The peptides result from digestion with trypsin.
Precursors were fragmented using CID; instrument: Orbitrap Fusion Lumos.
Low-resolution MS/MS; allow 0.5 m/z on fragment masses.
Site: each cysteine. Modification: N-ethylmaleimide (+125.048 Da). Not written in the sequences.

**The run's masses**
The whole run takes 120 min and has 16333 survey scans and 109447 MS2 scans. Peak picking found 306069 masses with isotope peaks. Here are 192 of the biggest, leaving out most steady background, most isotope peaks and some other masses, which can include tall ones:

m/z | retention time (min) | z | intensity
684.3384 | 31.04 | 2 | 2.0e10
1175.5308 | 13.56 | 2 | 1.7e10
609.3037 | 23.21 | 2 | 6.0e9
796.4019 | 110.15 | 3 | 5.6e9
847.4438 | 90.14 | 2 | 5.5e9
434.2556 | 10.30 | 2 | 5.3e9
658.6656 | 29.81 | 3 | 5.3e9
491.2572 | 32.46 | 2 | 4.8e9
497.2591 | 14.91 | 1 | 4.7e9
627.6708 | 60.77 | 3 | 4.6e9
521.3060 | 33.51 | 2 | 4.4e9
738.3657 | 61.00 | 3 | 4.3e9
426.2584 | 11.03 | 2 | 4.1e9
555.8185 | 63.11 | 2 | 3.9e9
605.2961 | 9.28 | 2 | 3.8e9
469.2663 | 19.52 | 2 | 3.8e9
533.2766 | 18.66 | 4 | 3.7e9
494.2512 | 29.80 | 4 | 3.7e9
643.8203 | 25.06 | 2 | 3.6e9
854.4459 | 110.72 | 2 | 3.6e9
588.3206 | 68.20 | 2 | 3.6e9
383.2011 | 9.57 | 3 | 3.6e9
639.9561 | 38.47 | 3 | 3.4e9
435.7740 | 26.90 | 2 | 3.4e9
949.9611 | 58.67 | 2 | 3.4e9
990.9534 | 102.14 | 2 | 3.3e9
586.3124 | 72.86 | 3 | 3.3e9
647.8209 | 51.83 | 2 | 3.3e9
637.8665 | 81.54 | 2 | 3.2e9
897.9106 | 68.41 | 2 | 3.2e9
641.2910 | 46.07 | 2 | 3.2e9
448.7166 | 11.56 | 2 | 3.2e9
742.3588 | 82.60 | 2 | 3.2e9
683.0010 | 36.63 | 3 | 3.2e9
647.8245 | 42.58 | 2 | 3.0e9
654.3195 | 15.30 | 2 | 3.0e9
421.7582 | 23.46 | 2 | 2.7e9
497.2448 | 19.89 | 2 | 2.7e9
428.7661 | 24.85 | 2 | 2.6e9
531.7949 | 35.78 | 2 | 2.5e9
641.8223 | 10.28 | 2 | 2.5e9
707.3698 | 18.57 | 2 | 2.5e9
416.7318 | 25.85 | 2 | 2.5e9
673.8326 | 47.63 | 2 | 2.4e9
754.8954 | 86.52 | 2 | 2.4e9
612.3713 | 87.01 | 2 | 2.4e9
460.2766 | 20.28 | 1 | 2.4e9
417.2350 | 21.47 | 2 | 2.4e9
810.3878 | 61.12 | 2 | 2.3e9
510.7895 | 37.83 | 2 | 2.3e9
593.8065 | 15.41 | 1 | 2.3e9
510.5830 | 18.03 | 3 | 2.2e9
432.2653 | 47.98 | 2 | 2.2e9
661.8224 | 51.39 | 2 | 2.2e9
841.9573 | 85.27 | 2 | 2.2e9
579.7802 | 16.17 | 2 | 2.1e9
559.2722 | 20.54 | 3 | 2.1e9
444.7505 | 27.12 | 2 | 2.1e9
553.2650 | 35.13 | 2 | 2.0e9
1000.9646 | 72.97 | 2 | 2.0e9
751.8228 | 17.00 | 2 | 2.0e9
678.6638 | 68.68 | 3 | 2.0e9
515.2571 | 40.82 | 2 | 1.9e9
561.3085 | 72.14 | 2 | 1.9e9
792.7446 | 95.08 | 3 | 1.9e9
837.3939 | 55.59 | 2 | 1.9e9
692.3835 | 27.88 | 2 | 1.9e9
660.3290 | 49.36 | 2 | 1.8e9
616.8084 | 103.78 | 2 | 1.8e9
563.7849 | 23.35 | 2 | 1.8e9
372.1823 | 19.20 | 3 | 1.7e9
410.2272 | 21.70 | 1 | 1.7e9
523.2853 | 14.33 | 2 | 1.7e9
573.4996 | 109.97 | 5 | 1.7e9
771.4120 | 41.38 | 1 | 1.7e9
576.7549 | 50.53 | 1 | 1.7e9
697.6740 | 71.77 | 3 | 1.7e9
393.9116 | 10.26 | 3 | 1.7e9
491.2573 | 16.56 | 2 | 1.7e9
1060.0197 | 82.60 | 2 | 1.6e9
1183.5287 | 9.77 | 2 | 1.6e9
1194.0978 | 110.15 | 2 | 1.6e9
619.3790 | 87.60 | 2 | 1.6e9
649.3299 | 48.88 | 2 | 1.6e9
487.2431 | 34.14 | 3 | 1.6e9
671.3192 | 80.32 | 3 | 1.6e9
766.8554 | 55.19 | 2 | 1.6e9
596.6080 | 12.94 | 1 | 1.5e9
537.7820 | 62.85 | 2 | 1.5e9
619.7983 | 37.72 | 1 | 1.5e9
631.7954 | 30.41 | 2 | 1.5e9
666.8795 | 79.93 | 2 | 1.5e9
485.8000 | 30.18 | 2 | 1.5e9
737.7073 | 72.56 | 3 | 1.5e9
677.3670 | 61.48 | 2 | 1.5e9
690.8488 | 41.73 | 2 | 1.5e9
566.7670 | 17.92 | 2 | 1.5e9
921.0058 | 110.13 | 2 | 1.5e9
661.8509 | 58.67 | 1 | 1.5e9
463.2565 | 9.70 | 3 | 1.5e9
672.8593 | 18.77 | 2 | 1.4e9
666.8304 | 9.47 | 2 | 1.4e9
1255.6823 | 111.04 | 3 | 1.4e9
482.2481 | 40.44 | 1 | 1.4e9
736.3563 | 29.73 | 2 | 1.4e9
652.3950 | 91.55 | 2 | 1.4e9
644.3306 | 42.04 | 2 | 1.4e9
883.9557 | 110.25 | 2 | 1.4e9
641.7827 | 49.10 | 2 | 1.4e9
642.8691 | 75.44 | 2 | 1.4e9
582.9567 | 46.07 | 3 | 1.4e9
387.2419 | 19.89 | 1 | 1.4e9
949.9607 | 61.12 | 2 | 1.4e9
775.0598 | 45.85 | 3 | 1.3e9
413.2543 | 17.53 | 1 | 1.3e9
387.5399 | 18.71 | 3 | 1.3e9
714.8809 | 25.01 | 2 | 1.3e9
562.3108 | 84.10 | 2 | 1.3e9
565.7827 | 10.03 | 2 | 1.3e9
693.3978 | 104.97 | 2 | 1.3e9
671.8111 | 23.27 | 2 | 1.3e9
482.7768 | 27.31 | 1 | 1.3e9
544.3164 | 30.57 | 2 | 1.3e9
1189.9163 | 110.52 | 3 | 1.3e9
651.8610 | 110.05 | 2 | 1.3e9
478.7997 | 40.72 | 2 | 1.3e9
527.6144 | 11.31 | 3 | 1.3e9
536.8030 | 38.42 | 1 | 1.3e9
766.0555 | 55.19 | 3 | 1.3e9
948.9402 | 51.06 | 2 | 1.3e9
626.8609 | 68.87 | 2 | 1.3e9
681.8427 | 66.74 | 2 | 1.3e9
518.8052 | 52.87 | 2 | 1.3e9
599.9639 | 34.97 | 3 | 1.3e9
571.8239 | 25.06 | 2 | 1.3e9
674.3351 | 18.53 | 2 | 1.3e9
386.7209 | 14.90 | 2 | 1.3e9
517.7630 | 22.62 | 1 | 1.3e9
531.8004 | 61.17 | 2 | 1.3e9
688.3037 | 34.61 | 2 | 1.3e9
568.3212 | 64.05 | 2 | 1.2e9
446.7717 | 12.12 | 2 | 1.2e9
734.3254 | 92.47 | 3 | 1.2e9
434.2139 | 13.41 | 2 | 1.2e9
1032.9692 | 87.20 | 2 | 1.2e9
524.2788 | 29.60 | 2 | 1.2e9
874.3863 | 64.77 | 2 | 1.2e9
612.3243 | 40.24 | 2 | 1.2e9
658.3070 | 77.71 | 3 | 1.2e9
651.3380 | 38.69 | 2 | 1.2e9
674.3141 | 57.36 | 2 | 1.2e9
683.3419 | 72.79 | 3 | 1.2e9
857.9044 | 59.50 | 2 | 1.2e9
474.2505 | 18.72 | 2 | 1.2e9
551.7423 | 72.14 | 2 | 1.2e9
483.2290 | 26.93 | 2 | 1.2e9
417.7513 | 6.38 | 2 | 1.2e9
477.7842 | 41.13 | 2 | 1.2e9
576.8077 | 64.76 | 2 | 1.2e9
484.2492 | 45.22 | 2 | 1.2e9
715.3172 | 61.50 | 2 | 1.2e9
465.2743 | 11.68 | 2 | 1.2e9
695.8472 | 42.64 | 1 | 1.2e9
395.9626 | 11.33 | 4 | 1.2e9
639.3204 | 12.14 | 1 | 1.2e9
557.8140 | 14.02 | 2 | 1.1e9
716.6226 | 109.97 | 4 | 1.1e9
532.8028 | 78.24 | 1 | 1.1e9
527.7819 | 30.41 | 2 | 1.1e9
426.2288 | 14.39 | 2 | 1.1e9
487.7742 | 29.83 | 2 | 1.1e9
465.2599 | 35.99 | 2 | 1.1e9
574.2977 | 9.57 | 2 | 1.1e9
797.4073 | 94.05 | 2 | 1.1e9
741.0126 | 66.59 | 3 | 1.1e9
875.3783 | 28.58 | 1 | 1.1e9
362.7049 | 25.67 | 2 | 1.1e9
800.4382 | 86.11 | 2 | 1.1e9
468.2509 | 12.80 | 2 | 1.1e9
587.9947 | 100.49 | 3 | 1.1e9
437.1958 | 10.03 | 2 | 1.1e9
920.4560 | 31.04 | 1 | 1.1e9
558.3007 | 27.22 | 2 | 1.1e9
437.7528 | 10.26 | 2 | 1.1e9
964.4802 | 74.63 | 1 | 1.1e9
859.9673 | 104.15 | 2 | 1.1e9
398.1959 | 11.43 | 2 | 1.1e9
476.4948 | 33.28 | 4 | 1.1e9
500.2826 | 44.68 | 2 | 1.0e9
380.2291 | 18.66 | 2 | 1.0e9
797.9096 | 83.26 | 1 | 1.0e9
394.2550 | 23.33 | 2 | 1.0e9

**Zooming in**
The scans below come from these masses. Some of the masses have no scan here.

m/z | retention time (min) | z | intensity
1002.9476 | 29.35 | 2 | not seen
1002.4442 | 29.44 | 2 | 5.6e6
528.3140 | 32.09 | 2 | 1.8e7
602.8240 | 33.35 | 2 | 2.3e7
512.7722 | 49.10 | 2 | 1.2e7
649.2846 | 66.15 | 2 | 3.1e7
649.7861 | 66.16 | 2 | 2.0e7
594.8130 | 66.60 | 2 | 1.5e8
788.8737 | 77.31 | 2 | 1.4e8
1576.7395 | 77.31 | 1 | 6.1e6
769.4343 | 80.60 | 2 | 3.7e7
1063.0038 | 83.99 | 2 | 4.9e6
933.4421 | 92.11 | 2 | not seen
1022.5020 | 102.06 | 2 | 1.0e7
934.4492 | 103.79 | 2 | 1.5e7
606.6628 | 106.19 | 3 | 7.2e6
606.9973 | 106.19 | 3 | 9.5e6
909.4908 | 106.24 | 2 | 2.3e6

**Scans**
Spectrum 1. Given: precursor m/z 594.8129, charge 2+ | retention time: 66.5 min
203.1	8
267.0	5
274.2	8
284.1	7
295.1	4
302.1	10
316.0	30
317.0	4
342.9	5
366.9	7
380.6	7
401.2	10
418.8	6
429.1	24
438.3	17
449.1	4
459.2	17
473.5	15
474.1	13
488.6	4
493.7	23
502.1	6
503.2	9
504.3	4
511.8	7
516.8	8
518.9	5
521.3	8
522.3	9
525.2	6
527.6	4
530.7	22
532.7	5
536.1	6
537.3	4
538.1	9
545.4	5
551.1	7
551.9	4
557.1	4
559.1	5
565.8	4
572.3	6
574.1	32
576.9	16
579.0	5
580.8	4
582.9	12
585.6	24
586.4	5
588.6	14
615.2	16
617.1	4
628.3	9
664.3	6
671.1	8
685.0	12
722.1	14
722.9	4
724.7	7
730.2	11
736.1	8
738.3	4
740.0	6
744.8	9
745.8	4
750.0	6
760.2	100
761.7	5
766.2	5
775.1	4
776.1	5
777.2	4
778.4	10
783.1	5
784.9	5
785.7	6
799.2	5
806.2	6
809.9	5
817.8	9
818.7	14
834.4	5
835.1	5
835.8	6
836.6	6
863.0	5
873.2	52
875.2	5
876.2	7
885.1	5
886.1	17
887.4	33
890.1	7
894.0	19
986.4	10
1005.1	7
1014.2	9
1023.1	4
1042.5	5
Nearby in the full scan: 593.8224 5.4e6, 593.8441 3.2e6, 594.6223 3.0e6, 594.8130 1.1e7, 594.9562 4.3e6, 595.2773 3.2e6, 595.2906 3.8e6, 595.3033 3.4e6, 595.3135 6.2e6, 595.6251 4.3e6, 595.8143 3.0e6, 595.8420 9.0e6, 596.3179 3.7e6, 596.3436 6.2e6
Assigned peaks: 274.2 -> y2 | 459.2 -> y4 | 574.1 -> y5 | 760.2 -> y6 | 873.2 -> y7 | 986.4 -> y8 | 493.7 -> y8^2+ | 316.0 -> b3 | 429.1 -> b4 | 615.2 -> b5 | 730.2 -> b6 | 1014.2 -> b9 | 557.1 -> y5-NH3 | 401.2 -> a4 | 585.6 -> p-H2O^2+
Peptide candidates:
1. MAILWDGQVR | confident

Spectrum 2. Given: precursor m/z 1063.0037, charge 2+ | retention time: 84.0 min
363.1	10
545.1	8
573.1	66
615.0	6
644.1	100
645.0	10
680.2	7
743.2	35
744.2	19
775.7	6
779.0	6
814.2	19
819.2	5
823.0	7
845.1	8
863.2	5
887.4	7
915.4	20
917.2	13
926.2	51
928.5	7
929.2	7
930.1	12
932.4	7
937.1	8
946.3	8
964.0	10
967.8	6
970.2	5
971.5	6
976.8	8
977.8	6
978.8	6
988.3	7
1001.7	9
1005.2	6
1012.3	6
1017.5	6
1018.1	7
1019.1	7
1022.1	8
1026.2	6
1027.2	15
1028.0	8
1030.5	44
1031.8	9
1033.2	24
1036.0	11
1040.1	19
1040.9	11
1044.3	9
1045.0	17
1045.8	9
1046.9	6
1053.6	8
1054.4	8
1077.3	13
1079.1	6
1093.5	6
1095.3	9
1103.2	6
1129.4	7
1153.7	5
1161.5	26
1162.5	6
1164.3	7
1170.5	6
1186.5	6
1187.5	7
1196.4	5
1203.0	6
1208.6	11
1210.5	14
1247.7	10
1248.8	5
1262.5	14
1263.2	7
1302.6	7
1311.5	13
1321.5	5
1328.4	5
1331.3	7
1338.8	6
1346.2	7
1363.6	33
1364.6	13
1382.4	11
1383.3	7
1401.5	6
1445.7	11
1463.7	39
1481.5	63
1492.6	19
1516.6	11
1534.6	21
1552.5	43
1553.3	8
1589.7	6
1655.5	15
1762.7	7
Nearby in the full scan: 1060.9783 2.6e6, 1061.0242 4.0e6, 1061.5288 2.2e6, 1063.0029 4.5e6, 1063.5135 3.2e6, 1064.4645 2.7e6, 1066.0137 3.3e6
Assigned peaks: 363.1 -> y3 | 573.1 -> y5 | 644.1 -> y6 | 743.2 -> y7 | 814.2 -> y8 | 915.4 -> y9 | 1030.5 -> y10 | 1161.5 -> y11 | 1262.5 -> y12 | 1363.6 -> y13 | 1492.6 -> y14 | 1655.5 -> y15 | 926.2 -> y17^2+ | 976.8 -> y18^2+ | 863.2 -> b8 | 1095.3 -> b10 | 1210.5 -> b11 | 1311.5 -> b12 | 1382.4 -> b13 | 1481.5 -> b14 | 1552.5 -> b15 | 1762.7 -> b17 | 1012.3 -> y10-H2O | 615.0 -> b6-H2O | 845.1 -> b8-H2O | 946.3 -> b9-H2O | 1077.3 -> b10-H2O | 1534.6 -> b15-H2O | 645.0 -> y6 iso1 | 1162.5 -> y11 iso1 | 1364.6 -> y13 iso1 | 1383.3 -> b13 iso1
Peptide candidates:
1. DGTPVYETTMDTAVAPLSEK | confident

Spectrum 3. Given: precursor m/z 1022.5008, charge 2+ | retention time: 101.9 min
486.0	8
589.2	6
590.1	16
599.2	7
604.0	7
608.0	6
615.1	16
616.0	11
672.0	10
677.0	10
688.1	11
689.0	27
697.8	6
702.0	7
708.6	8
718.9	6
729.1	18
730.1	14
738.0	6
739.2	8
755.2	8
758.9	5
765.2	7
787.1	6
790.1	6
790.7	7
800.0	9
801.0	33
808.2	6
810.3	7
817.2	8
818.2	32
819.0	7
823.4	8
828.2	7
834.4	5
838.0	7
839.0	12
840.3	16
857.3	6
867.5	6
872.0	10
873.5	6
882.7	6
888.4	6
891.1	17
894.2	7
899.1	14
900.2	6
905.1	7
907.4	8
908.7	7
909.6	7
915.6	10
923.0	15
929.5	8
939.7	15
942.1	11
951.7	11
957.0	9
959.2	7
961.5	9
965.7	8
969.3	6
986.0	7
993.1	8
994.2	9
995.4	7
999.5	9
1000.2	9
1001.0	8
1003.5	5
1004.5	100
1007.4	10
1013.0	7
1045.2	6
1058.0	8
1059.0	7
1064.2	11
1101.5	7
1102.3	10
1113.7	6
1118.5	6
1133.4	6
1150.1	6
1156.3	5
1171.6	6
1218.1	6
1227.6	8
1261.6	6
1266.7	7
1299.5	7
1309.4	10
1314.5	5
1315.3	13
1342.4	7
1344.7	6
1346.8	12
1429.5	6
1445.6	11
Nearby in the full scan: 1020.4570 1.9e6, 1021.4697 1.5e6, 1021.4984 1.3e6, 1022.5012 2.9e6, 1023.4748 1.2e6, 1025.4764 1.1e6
Assigned peaks: 589.2 -> y5 | 801.0 -> y7 | 888.4 -> y8 | 1003.5 -> y9 | 1102.3 -> y10 | 1445.6 -> y13 | 486.0 -> b4 | 599.2 -> b5 | 942.1 -> b8 | 1156.3 -> b10 | 1342.4 -> b12
Peptide candidates:
1. HNYAIVDEVDSVLIDDAR | probable

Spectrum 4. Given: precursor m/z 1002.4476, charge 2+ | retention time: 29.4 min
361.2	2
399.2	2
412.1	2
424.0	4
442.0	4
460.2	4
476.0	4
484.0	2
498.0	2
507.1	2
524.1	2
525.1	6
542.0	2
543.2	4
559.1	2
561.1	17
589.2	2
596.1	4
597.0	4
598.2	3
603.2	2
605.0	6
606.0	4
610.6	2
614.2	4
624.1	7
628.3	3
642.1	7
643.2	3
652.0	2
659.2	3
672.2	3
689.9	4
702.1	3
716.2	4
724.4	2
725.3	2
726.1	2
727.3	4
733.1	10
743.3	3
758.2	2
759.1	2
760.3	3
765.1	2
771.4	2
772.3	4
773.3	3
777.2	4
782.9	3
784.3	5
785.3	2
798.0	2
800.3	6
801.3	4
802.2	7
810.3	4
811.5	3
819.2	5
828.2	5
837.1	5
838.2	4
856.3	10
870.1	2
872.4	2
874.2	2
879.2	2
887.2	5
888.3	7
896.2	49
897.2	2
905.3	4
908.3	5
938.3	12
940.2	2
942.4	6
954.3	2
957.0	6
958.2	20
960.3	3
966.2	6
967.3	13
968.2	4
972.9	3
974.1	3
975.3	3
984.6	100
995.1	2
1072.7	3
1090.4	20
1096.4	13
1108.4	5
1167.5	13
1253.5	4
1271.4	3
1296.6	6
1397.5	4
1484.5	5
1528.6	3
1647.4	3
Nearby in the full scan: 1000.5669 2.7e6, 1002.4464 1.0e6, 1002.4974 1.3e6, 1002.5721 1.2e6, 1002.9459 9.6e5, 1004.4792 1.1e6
Assigned peaks: 476.0 -> y4 | 605.0 -> y5 | 733.1 -> y6 | 896.2 -> y7 | 1096.4 -> y9 | 1167.5 -> y10 | 1296.6 -> y11 | 1397.5 -> y12 | 1484.5 -> y13 | 837.1 -> b7 | 908.3 -> b8 | 1108.4 -> b10 | 1271.4 -> b11 | 1528.6 -> b13 | 716.2 -> y6-NH3 | 589.2 -> b5-H2O | 819.2 -> b7-H2O | 1090.4 -> b10-H2O | 1253.5 -> b11-H2O | 897.2 -> y7 iso1
Peptide candidates:
1. VEQYSTEATVYQEGEDR | confident

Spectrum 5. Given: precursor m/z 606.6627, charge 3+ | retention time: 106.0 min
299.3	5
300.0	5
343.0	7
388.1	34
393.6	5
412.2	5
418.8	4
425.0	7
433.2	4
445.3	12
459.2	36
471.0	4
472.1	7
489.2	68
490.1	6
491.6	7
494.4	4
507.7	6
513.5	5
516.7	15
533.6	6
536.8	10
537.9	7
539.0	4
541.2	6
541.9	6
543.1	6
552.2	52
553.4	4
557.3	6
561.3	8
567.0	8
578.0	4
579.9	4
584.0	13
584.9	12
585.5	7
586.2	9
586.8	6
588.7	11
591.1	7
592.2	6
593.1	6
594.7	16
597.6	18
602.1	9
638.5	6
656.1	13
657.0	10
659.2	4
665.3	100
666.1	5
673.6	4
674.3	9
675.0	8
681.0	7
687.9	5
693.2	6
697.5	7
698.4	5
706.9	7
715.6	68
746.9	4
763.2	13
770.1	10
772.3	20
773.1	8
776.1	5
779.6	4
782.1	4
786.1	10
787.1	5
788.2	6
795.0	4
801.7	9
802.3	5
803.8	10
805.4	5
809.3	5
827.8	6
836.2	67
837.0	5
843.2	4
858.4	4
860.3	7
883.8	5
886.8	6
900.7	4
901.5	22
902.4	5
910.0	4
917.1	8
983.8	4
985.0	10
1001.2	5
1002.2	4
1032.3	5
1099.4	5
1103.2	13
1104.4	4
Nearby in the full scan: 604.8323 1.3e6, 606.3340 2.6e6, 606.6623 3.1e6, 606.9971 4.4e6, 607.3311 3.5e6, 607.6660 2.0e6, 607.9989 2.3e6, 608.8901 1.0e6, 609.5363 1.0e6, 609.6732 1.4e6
Assigned peaks: 388.1 -> y3 | 489.2 -> y4 | 602.1 -> y5 | 901.5 -> y8 | 459.2 -> b8^2+ | 1032.3 -> b9 | 516.7 -> b9^2+ | 1103.2 -> b10 | 552.2 -> b10^2+ | 665.3 -> b12^2+ | 772.3 -> b14^2+ | 836.2 -> b15^2+ | 763.2 -> b14-H2O^2+ | 715.6 -> y6 or b13^2+ | 490.1 -> y4 iso1 | 902.4 -> y8 iso1
Peptide candidates:
1. SNRPSDFIDALITLQK | confident

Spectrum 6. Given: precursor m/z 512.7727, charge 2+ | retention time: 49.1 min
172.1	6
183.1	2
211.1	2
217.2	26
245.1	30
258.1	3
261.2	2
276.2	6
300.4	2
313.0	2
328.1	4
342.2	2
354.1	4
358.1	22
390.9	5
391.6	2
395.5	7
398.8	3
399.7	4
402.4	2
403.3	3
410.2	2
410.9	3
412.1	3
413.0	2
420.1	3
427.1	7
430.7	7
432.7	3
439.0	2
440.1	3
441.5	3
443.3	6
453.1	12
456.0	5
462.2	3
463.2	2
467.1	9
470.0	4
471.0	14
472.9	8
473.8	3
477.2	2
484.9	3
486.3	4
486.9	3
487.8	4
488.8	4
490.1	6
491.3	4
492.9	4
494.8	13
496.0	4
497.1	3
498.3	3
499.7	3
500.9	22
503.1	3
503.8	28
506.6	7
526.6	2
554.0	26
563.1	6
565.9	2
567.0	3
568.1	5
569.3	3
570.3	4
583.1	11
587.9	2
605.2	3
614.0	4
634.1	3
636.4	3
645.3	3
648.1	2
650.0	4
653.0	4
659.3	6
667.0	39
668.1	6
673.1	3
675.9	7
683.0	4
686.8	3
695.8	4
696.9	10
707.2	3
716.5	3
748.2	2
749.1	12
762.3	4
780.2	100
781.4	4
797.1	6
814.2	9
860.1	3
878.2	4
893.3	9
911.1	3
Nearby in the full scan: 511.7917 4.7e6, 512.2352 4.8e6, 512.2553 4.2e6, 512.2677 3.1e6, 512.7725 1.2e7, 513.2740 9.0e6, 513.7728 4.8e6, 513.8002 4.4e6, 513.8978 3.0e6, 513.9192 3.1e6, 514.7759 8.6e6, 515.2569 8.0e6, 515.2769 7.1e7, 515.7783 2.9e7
Assigned peaks: 554.0 -> y4 | 667.0 -> y5 | 780.2 -> y6 | 893.3 -> y7 | 245.1 -> b2 | 358.1 -> b3 | 471.0 -> b4 | 634.1 -> b5 | 749.1 -> b6 | 878.2 -> b7 | 453.1 -> b4-H2O | 503.8 -> p-H2O^2+ | 668.1 -> y5 iso1
Peptide candidates:
1. MLLIYDEK | confident

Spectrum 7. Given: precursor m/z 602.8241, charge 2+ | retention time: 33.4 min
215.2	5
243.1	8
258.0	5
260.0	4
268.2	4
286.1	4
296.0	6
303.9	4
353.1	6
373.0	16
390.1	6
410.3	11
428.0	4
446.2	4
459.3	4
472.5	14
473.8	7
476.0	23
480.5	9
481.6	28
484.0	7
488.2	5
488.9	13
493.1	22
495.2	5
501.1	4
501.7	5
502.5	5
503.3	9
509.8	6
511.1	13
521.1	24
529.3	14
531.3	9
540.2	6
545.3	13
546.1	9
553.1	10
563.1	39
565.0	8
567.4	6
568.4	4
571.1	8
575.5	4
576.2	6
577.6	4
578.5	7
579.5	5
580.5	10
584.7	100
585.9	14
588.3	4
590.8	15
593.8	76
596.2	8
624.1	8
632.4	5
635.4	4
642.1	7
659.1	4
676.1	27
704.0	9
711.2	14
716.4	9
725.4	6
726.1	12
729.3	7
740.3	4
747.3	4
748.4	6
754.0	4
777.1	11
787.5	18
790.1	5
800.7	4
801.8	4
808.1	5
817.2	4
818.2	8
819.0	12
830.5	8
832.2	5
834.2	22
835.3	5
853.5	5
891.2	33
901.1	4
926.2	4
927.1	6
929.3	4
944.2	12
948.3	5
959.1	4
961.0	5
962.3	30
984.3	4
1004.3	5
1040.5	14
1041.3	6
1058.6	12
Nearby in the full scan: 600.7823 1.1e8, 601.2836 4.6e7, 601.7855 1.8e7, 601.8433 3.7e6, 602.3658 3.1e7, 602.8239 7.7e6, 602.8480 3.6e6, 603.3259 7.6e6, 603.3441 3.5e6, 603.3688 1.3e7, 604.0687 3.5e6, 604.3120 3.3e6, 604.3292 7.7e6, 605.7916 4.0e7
Assigned peaks: 260.0 -> y2 | 476.0 -> y4 | 563.1 -> y5 | 676.1 -> y6 | 777.1 -> y7 | 834.2 -> y8 | 891.2 -> y9 | 962.3 -> y10 | 481.6 -> y10^2+ | 428.0 -> b5 | 642.1 -> b7 | 546.1 -> y5-NH3 | 817.2 -> y8-NH3 | 296.0 -> b3-H2O | 511.1 -> b6-H2O | 624.1 -> b7-H2O | 711.2 -> b8-H2O | 927.1 -> b10-H2O | 501.1 -> a6 | 593.8 -> p-H2O^2+ | 835.3 -> y8 iso1
Peptide candidates:
1. ELAGGTISSEIK | confident

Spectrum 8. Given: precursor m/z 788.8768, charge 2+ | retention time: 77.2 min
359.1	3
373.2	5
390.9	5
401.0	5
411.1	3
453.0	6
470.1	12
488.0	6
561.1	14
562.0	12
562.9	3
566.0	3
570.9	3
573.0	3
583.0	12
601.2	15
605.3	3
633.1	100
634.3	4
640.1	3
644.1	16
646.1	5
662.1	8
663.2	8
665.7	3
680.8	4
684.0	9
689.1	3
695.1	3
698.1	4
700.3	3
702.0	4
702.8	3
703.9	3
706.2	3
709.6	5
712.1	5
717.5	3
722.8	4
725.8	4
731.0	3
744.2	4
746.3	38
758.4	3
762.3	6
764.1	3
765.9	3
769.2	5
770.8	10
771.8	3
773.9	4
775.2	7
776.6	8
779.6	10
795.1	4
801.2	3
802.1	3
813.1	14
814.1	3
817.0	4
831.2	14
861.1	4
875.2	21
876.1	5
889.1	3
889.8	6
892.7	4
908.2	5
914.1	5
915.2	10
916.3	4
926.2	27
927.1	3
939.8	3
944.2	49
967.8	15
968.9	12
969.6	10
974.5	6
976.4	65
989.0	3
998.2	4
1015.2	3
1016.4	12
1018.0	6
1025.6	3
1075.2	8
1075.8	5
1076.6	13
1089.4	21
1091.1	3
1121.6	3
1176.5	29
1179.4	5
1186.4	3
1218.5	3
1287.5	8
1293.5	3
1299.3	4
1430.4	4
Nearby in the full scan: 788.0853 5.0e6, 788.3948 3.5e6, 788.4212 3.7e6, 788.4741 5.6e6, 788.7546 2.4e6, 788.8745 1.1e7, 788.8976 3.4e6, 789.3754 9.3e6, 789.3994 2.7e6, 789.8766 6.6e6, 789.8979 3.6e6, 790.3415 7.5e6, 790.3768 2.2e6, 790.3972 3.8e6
Assigned peaks: 633.1 -> y5 | 746.3 -> y6 | 875.2 -> y7 | 976.4 -> y8 | 1089.4 -> y9 | 1176.5 -> y10 | 401.0 -> b4 | 488.0 -> b5 | 601.2 -> b6 | 831.2 -> b8 | 944.2 -> b9 | 1430.4 -> b13 | 470.1 -> b5-H2O | 583.0 -> b6-H2O | 684.0 -> b7-H2O | 813.1 -> b8-H2O | 926.2 -> b9-H2O | 779.6 -> p-H2O^2+ | 814.1 -> b8-H2O iso1 | 876.1 -> y7 iso1 | 927.1 -> b9-H2O iso1
Peptide candidates:
1. GDDISITEIPEEMK | confident

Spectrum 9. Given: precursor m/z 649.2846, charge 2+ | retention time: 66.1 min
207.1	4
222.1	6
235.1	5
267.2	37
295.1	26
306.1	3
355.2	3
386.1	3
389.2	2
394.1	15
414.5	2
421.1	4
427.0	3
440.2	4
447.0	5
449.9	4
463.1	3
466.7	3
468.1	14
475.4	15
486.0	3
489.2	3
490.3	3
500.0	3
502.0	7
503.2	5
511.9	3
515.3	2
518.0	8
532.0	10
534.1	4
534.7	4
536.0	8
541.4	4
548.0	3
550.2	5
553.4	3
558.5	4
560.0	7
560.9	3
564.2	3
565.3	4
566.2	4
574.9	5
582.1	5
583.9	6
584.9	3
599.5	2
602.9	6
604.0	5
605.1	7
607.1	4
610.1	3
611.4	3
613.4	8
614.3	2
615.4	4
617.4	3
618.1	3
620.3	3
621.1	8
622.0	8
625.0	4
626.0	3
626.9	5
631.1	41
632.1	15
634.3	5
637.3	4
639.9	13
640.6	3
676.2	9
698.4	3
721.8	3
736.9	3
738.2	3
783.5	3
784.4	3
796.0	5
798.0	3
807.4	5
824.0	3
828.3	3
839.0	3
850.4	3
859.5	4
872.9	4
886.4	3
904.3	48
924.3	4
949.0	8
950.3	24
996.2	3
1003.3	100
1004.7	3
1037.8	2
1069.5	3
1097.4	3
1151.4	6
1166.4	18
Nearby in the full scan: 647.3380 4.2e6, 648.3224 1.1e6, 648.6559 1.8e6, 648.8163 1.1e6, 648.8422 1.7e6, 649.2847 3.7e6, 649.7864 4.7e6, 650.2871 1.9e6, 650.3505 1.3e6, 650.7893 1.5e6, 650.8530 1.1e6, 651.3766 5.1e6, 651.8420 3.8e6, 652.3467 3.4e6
Assigned peaks: 676.2 -> y5 | 904.3 -> y6 | 1003.3 -> y7 | 1166.4 -> y8 | 295.1 -> b2 | 394.1 -> b3 | 622.0 -> b4 | 1151.4 -> b8 | 267.2 -> a2 | 639.9 -> p-H2O^2+
Peptide candidates:
1. MYVCTSCLK | probable

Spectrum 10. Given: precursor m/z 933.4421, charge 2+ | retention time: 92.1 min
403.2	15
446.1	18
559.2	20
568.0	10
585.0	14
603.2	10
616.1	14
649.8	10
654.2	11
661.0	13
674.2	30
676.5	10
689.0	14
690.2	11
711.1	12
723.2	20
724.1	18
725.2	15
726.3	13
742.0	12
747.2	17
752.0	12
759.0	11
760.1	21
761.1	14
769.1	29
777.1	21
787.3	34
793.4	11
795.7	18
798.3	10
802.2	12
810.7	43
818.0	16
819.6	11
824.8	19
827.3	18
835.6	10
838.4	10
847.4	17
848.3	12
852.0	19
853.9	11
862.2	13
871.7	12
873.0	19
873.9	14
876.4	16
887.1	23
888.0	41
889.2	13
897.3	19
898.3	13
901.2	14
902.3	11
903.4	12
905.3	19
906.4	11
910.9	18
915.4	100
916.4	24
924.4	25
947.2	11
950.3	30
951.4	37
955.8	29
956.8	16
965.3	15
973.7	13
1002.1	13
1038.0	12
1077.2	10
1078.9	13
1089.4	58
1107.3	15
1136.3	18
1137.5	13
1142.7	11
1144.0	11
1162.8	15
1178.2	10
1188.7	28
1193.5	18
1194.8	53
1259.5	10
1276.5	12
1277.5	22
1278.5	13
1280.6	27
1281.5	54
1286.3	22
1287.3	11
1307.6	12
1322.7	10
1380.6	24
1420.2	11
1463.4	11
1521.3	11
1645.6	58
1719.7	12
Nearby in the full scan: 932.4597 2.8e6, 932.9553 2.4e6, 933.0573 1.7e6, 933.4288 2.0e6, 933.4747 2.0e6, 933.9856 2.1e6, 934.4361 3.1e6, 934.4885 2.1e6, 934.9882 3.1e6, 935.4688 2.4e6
Assigned peaks: nothing assigned
Peptide candidates: unknown

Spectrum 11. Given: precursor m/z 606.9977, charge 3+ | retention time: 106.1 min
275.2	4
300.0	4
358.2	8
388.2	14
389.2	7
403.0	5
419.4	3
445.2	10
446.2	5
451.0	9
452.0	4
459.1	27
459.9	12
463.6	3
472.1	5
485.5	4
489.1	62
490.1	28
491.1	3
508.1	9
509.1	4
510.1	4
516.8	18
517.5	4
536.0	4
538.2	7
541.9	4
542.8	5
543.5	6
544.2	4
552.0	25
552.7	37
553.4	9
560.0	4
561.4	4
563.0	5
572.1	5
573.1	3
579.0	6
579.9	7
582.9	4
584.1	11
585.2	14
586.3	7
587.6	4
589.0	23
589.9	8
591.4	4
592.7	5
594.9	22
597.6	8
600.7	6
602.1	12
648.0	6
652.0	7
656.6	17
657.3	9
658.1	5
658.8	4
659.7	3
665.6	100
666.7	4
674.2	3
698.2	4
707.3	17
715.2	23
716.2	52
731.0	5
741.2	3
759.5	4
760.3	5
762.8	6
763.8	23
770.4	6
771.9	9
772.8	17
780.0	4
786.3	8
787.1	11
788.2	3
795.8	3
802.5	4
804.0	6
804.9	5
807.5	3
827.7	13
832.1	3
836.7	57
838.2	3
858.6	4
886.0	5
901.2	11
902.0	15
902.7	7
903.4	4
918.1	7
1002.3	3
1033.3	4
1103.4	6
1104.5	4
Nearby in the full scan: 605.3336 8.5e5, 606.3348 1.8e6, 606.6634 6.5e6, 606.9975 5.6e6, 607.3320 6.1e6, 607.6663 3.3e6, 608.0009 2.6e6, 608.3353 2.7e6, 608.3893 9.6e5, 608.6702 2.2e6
Assigned peaks: 388.2 -> y3 | 489.1 -> y4 | 602.1 -> y5 | 715.2 -> y6 | 901.2 -> y8 | 451.0 -> y8^2+ | 657.3 -> b6 | 459.1 -> b8^2+ | 516.8 -> b9^2+ | 1103.4 -> b10 | 552.7 -> b10^2+ | 665.6 -> b12^2+ | 716.2 -> b13^2+ | 772.8 -> b14^2+ | 836.7 -> b15^2+ | 585.2 -> y5-NH3 | 787.1 -> b7-NH3 | 763.8 -> b14-NH3^2+ or b14-H2O^2+ | 827.7 -> b15-NH3^2+ or b15-H2O^2+ | 788.2 -> b7-NH3 iso1 | 1104.5 -> b10 iso1
Peptide candidates:
1. SNRPSDFIDALITLQK picked at isotope +1 | confident

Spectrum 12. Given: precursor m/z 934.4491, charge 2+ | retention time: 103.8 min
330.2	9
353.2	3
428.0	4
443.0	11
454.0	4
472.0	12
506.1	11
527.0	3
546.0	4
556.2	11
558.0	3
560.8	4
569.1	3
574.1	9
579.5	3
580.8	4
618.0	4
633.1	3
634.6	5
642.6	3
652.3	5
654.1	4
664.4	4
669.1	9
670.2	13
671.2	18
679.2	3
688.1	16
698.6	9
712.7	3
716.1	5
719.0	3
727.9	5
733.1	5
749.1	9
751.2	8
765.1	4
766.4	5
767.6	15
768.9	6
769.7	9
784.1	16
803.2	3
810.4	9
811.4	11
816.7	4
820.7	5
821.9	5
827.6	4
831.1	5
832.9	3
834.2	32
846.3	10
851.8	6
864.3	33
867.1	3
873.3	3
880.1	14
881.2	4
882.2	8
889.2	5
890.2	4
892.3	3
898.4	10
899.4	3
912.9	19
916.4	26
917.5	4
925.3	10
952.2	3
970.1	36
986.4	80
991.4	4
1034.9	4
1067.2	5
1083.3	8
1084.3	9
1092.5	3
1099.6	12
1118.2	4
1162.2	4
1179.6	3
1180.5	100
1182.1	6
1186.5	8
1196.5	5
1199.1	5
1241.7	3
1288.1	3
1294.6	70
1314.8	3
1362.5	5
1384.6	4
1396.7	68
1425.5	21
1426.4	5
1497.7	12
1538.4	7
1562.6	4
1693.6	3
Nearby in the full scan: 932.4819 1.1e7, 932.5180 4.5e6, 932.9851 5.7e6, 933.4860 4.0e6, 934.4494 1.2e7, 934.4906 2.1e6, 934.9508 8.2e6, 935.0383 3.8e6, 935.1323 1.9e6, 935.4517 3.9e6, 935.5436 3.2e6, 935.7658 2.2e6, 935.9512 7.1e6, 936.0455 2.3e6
Assigned peaks: 506.1 -> y4 | 669.1 -> y5 | 784.1 -> y6 | 912.9 -> y7 | 970.1 -> y8 | 1083.3 -> y9 | 1180.5 -> y10 | 1294.6 -> y11 | 1425.5 -> y12 | 769.7 -> y13^2+ | 834.2 -> y14^2+ | 330.2 -> b3 | 443.0 -> b4 | 574.1 -> b5 | 688.1 -> b6 | 898.4 -> b8 | 1084.3 -> b10 | 1362.5 -> b12 | 1562.6 -> b14 | 1693.6 -> b15 | 952.2 -> y8-H2O | 556.2 -> b5-H2O | 670.2 -> b6-H2O | 671.2 -> b6-NH3 | 880.1 -> b8-H2O | 1067.2 -> b10-NH3 | 546.0 -> a5 | 925.3 -> p-H2O^2+ | 899.4 -> b8 iso1 | 1426.4 -> y12 iso1
Peptide candidates:
1. TVEIMNPLGEDYSIMR | confident

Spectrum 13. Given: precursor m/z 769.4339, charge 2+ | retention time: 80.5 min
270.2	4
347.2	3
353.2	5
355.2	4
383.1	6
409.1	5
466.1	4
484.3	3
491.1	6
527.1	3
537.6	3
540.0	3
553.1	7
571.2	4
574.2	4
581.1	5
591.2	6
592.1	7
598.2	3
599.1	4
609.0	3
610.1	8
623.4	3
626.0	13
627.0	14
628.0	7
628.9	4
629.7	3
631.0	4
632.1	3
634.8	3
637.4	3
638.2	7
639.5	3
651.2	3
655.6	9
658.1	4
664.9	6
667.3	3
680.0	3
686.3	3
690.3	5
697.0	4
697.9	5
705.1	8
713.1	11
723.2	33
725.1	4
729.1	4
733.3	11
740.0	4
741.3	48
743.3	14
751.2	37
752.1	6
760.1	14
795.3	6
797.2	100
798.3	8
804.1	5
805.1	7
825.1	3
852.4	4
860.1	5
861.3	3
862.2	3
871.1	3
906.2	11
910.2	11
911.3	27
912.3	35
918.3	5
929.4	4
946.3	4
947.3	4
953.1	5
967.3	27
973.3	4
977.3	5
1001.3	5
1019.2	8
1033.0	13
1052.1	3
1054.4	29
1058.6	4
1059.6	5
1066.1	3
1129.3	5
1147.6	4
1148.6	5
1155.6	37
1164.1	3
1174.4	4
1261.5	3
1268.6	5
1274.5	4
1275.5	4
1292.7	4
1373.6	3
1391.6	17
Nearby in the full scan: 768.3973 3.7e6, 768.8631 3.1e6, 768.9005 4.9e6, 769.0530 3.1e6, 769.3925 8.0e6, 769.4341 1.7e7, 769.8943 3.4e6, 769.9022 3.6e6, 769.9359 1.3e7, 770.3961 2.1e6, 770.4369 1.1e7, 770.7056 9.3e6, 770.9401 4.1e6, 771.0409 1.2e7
Assigned peaks: 409.1 -> y3 | 797.2 -> y6 | 910.2 -> y7 | 967.3 -> y8 | 1054.4 -> y9 | 1155.6 -> y10 | 1268.6 -> y11 | 713.1 -> y13^2+ | 383.1 -> b4 | 571.2 -> b6 | 741.3 -> b8 | 1391.6 -> b13 | 466.1 -> b5-H2O | 610.1 -> b7-H2O | 723.2 -> b8-H2O | 1274.5 -> b12-H2O | 1373.6 -> b13-H2O | 355.2 -> a4 | 760.1 -> p-H2O^2+ | 798.3 -> y6 iso1
Peptide candidates:
1. IGVITSGIPYQYVK | confident

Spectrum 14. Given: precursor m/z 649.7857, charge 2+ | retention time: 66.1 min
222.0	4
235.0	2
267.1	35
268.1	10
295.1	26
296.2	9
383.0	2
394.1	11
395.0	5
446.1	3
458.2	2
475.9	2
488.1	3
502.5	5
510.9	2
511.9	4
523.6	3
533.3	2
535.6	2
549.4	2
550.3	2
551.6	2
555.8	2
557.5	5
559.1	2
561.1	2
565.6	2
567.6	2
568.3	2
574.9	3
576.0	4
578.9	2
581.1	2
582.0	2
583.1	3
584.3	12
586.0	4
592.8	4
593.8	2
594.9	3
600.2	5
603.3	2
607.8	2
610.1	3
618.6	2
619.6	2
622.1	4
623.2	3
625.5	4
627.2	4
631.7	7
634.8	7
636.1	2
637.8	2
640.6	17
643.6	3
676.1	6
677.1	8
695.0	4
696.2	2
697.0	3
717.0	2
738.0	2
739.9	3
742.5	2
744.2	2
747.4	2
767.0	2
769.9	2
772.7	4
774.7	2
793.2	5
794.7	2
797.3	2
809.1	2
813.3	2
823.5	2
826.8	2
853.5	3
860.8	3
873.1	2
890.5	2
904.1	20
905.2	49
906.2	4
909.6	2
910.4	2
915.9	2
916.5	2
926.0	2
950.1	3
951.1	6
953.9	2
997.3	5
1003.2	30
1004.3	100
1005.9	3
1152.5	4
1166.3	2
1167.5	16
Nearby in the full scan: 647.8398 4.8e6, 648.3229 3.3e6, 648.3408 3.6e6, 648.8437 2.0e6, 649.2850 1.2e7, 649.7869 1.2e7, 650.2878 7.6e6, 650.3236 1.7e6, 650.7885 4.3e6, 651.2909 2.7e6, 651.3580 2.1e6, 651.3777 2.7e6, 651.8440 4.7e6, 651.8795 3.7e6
Assigned peaks: 488.1 -> y3 | 676.1 -> y5 | 904.1 -> y6 | 1003.2 -> y7 | 584.3 -> y8^2+ | 295.1 -> b2 | 394.1 -> b3 | 622.1 -> b4 | 267.1 -> a2
Peptide candidates:
1. MYVCTSCLK picked at isotope +1 | confident

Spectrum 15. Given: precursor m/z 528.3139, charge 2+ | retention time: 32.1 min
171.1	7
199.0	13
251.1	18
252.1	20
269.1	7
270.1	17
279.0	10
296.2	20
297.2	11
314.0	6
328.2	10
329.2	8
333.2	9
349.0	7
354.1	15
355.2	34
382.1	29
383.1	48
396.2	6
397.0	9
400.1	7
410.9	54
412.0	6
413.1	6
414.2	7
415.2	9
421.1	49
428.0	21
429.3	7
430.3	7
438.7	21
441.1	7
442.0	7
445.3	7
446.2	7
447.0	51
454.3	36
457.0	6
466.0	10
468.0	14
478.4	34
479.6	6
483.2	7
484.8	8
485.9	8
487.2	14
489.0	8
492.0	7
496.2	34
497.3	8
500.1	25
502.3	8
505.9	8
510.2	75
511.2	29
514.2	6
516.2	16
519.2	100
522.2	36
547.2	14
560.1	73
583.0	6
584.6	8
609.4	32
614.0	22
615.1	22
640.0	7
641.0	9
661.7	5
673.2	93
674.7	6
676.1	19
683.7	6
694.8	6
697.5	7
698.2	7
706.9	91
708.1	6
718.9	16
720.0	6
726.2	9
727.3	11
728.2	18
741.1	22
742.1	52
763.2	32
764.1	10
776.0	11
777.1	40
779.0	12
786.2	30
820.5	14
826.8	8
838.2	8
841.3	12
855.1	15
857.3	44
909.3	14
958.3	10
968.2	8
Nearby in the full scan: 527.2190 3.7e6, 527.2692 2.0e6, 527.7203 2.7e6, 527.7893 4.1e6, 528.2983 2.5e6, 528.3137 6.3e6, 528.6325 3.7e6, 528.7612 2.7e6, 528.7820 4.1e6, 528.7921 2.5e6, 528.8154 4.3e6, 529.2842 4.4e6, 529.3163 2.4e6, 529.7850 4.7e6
Assigned peaks: 333.2 -> y3 | 447.0 -> y4 | 560.1 -> y5 | 673.2 -> y6 | 786.2 -> y7 | 857.3 -> y8 | 958.3 -> y9 | 199.0 -> b2 | 270.1 -> b3 | 383.1 -> b4 | 496.2 -> b5 | 609.4 -> b6 | 252.1 -> b3-H2O | 519.2 -> p-H2O^2+ | 497.3 -> b5 iso1
Peptide candidates:
1. PTAILINTGR | confident

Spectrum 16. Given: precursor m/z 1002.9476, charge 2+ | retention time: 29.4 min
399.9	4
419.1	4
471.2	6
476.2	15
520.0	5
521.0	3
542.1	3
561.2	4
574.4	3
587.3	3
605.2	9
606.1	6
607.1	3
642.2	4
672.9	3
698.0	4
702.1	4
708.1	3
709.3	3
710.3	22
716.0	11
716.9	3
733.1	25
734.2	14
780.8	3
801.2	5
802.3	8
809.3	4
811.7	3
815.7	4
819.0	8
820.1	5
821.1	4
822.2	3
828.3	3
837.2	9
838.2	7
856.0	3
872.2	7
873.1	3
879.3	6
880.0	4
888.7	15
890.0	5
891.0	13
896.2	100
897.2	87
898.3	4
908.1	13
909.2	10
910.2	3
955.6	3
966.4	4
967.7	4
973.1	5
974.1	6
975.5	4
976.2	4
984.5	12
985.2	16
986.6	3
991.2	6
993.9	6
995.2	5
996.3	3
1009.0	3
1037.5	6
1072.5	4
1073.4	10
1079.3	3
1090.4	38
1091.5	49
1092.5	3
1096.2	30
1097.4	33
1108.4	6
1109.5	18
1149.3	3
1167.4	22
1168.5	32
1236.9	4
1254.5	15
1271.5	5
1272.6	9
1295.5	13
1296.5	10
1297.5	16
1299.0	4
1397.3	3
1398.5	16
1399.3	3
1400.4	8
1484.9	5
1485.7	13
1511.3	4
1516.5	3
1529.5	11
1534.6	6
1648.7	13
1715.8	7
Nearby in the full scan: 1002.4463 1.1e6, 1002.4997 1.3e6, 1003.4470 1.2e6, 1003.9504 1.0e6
Relative to scan 4, the neutral mass is about 1.00 Da heavier. Recurring here: that scan's b7, b10, b11, y4 and y5.
Assigned peaks: 419.1 -> y3 | 476.2 -> y4 | 605.2 -> y5 | 1097.4 -> y9 | 1168.5 -> y10 | 1297.5 -> y11 | 1398.5 -> y12 | 1485.7 -> y13 | 1648.7 -> y14 | 888.7 -> y15^2+ | 708.1 -> b6 | 837.2 -> b7 | 1108.4 -> b10 | 1271.5 -> b11 | 1400.4 -> b12 | 1529.5 -> b13 | 1715.8 -> b15 | 879.3 -> y7-H2O | 1079.3 -> y9-H2O | 1090.4 -> b10-H2O | 1091.5 -> b10-NH3 | 1254.5 -> b11-NH3 | 809.3 -> a7 | 1092.5 -> b10-NH3 iso1 | 1399.3 -> y12 iso1
Peptide candidates:
1. VEQYSTEATVYQ(deam)EGEDR | probable

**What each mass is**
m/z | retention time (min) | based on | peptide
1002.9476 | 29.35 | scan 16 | VEQYSTEATVYQ(deam)EGEDR
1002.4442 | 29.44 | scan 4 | VEQYSTEATVYQEGEDR
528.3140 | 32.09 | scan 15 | PTAILINTGR
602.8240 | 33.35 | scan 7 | ELAGGTISSEIK
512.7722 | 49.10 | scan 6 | MLLIYDEK
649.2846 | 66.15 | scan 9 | MYVCTSCLK
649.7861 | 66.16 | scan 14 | MYVCTSCLK picked at isotope +1
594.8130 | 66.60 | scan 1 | MAILWDGQVR
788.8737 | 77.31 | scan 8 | GDDISITEIPEEMK
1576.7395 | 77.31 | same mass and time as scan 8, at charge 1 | GDDISITEIPEEMK
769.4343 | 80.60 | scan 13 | IGVITSGIPYQYVK
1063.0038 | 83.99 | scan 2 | DGTPVYETTMDTAVAPLSEK
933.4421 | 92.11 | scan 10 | unknown
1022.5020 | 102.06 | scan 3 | HNYAIVDEVDSVLIDDAR
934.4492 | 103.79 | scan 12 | TVEIMNPLGEDYSIMR
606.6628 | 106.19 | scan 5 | SNRPSDFIDALITLQK
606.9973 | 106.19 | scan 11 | SNRPSDFIDALITLQK picked at isotope +1
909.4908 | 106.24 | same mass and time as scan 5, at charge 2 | SNRPSDFIDALITLQK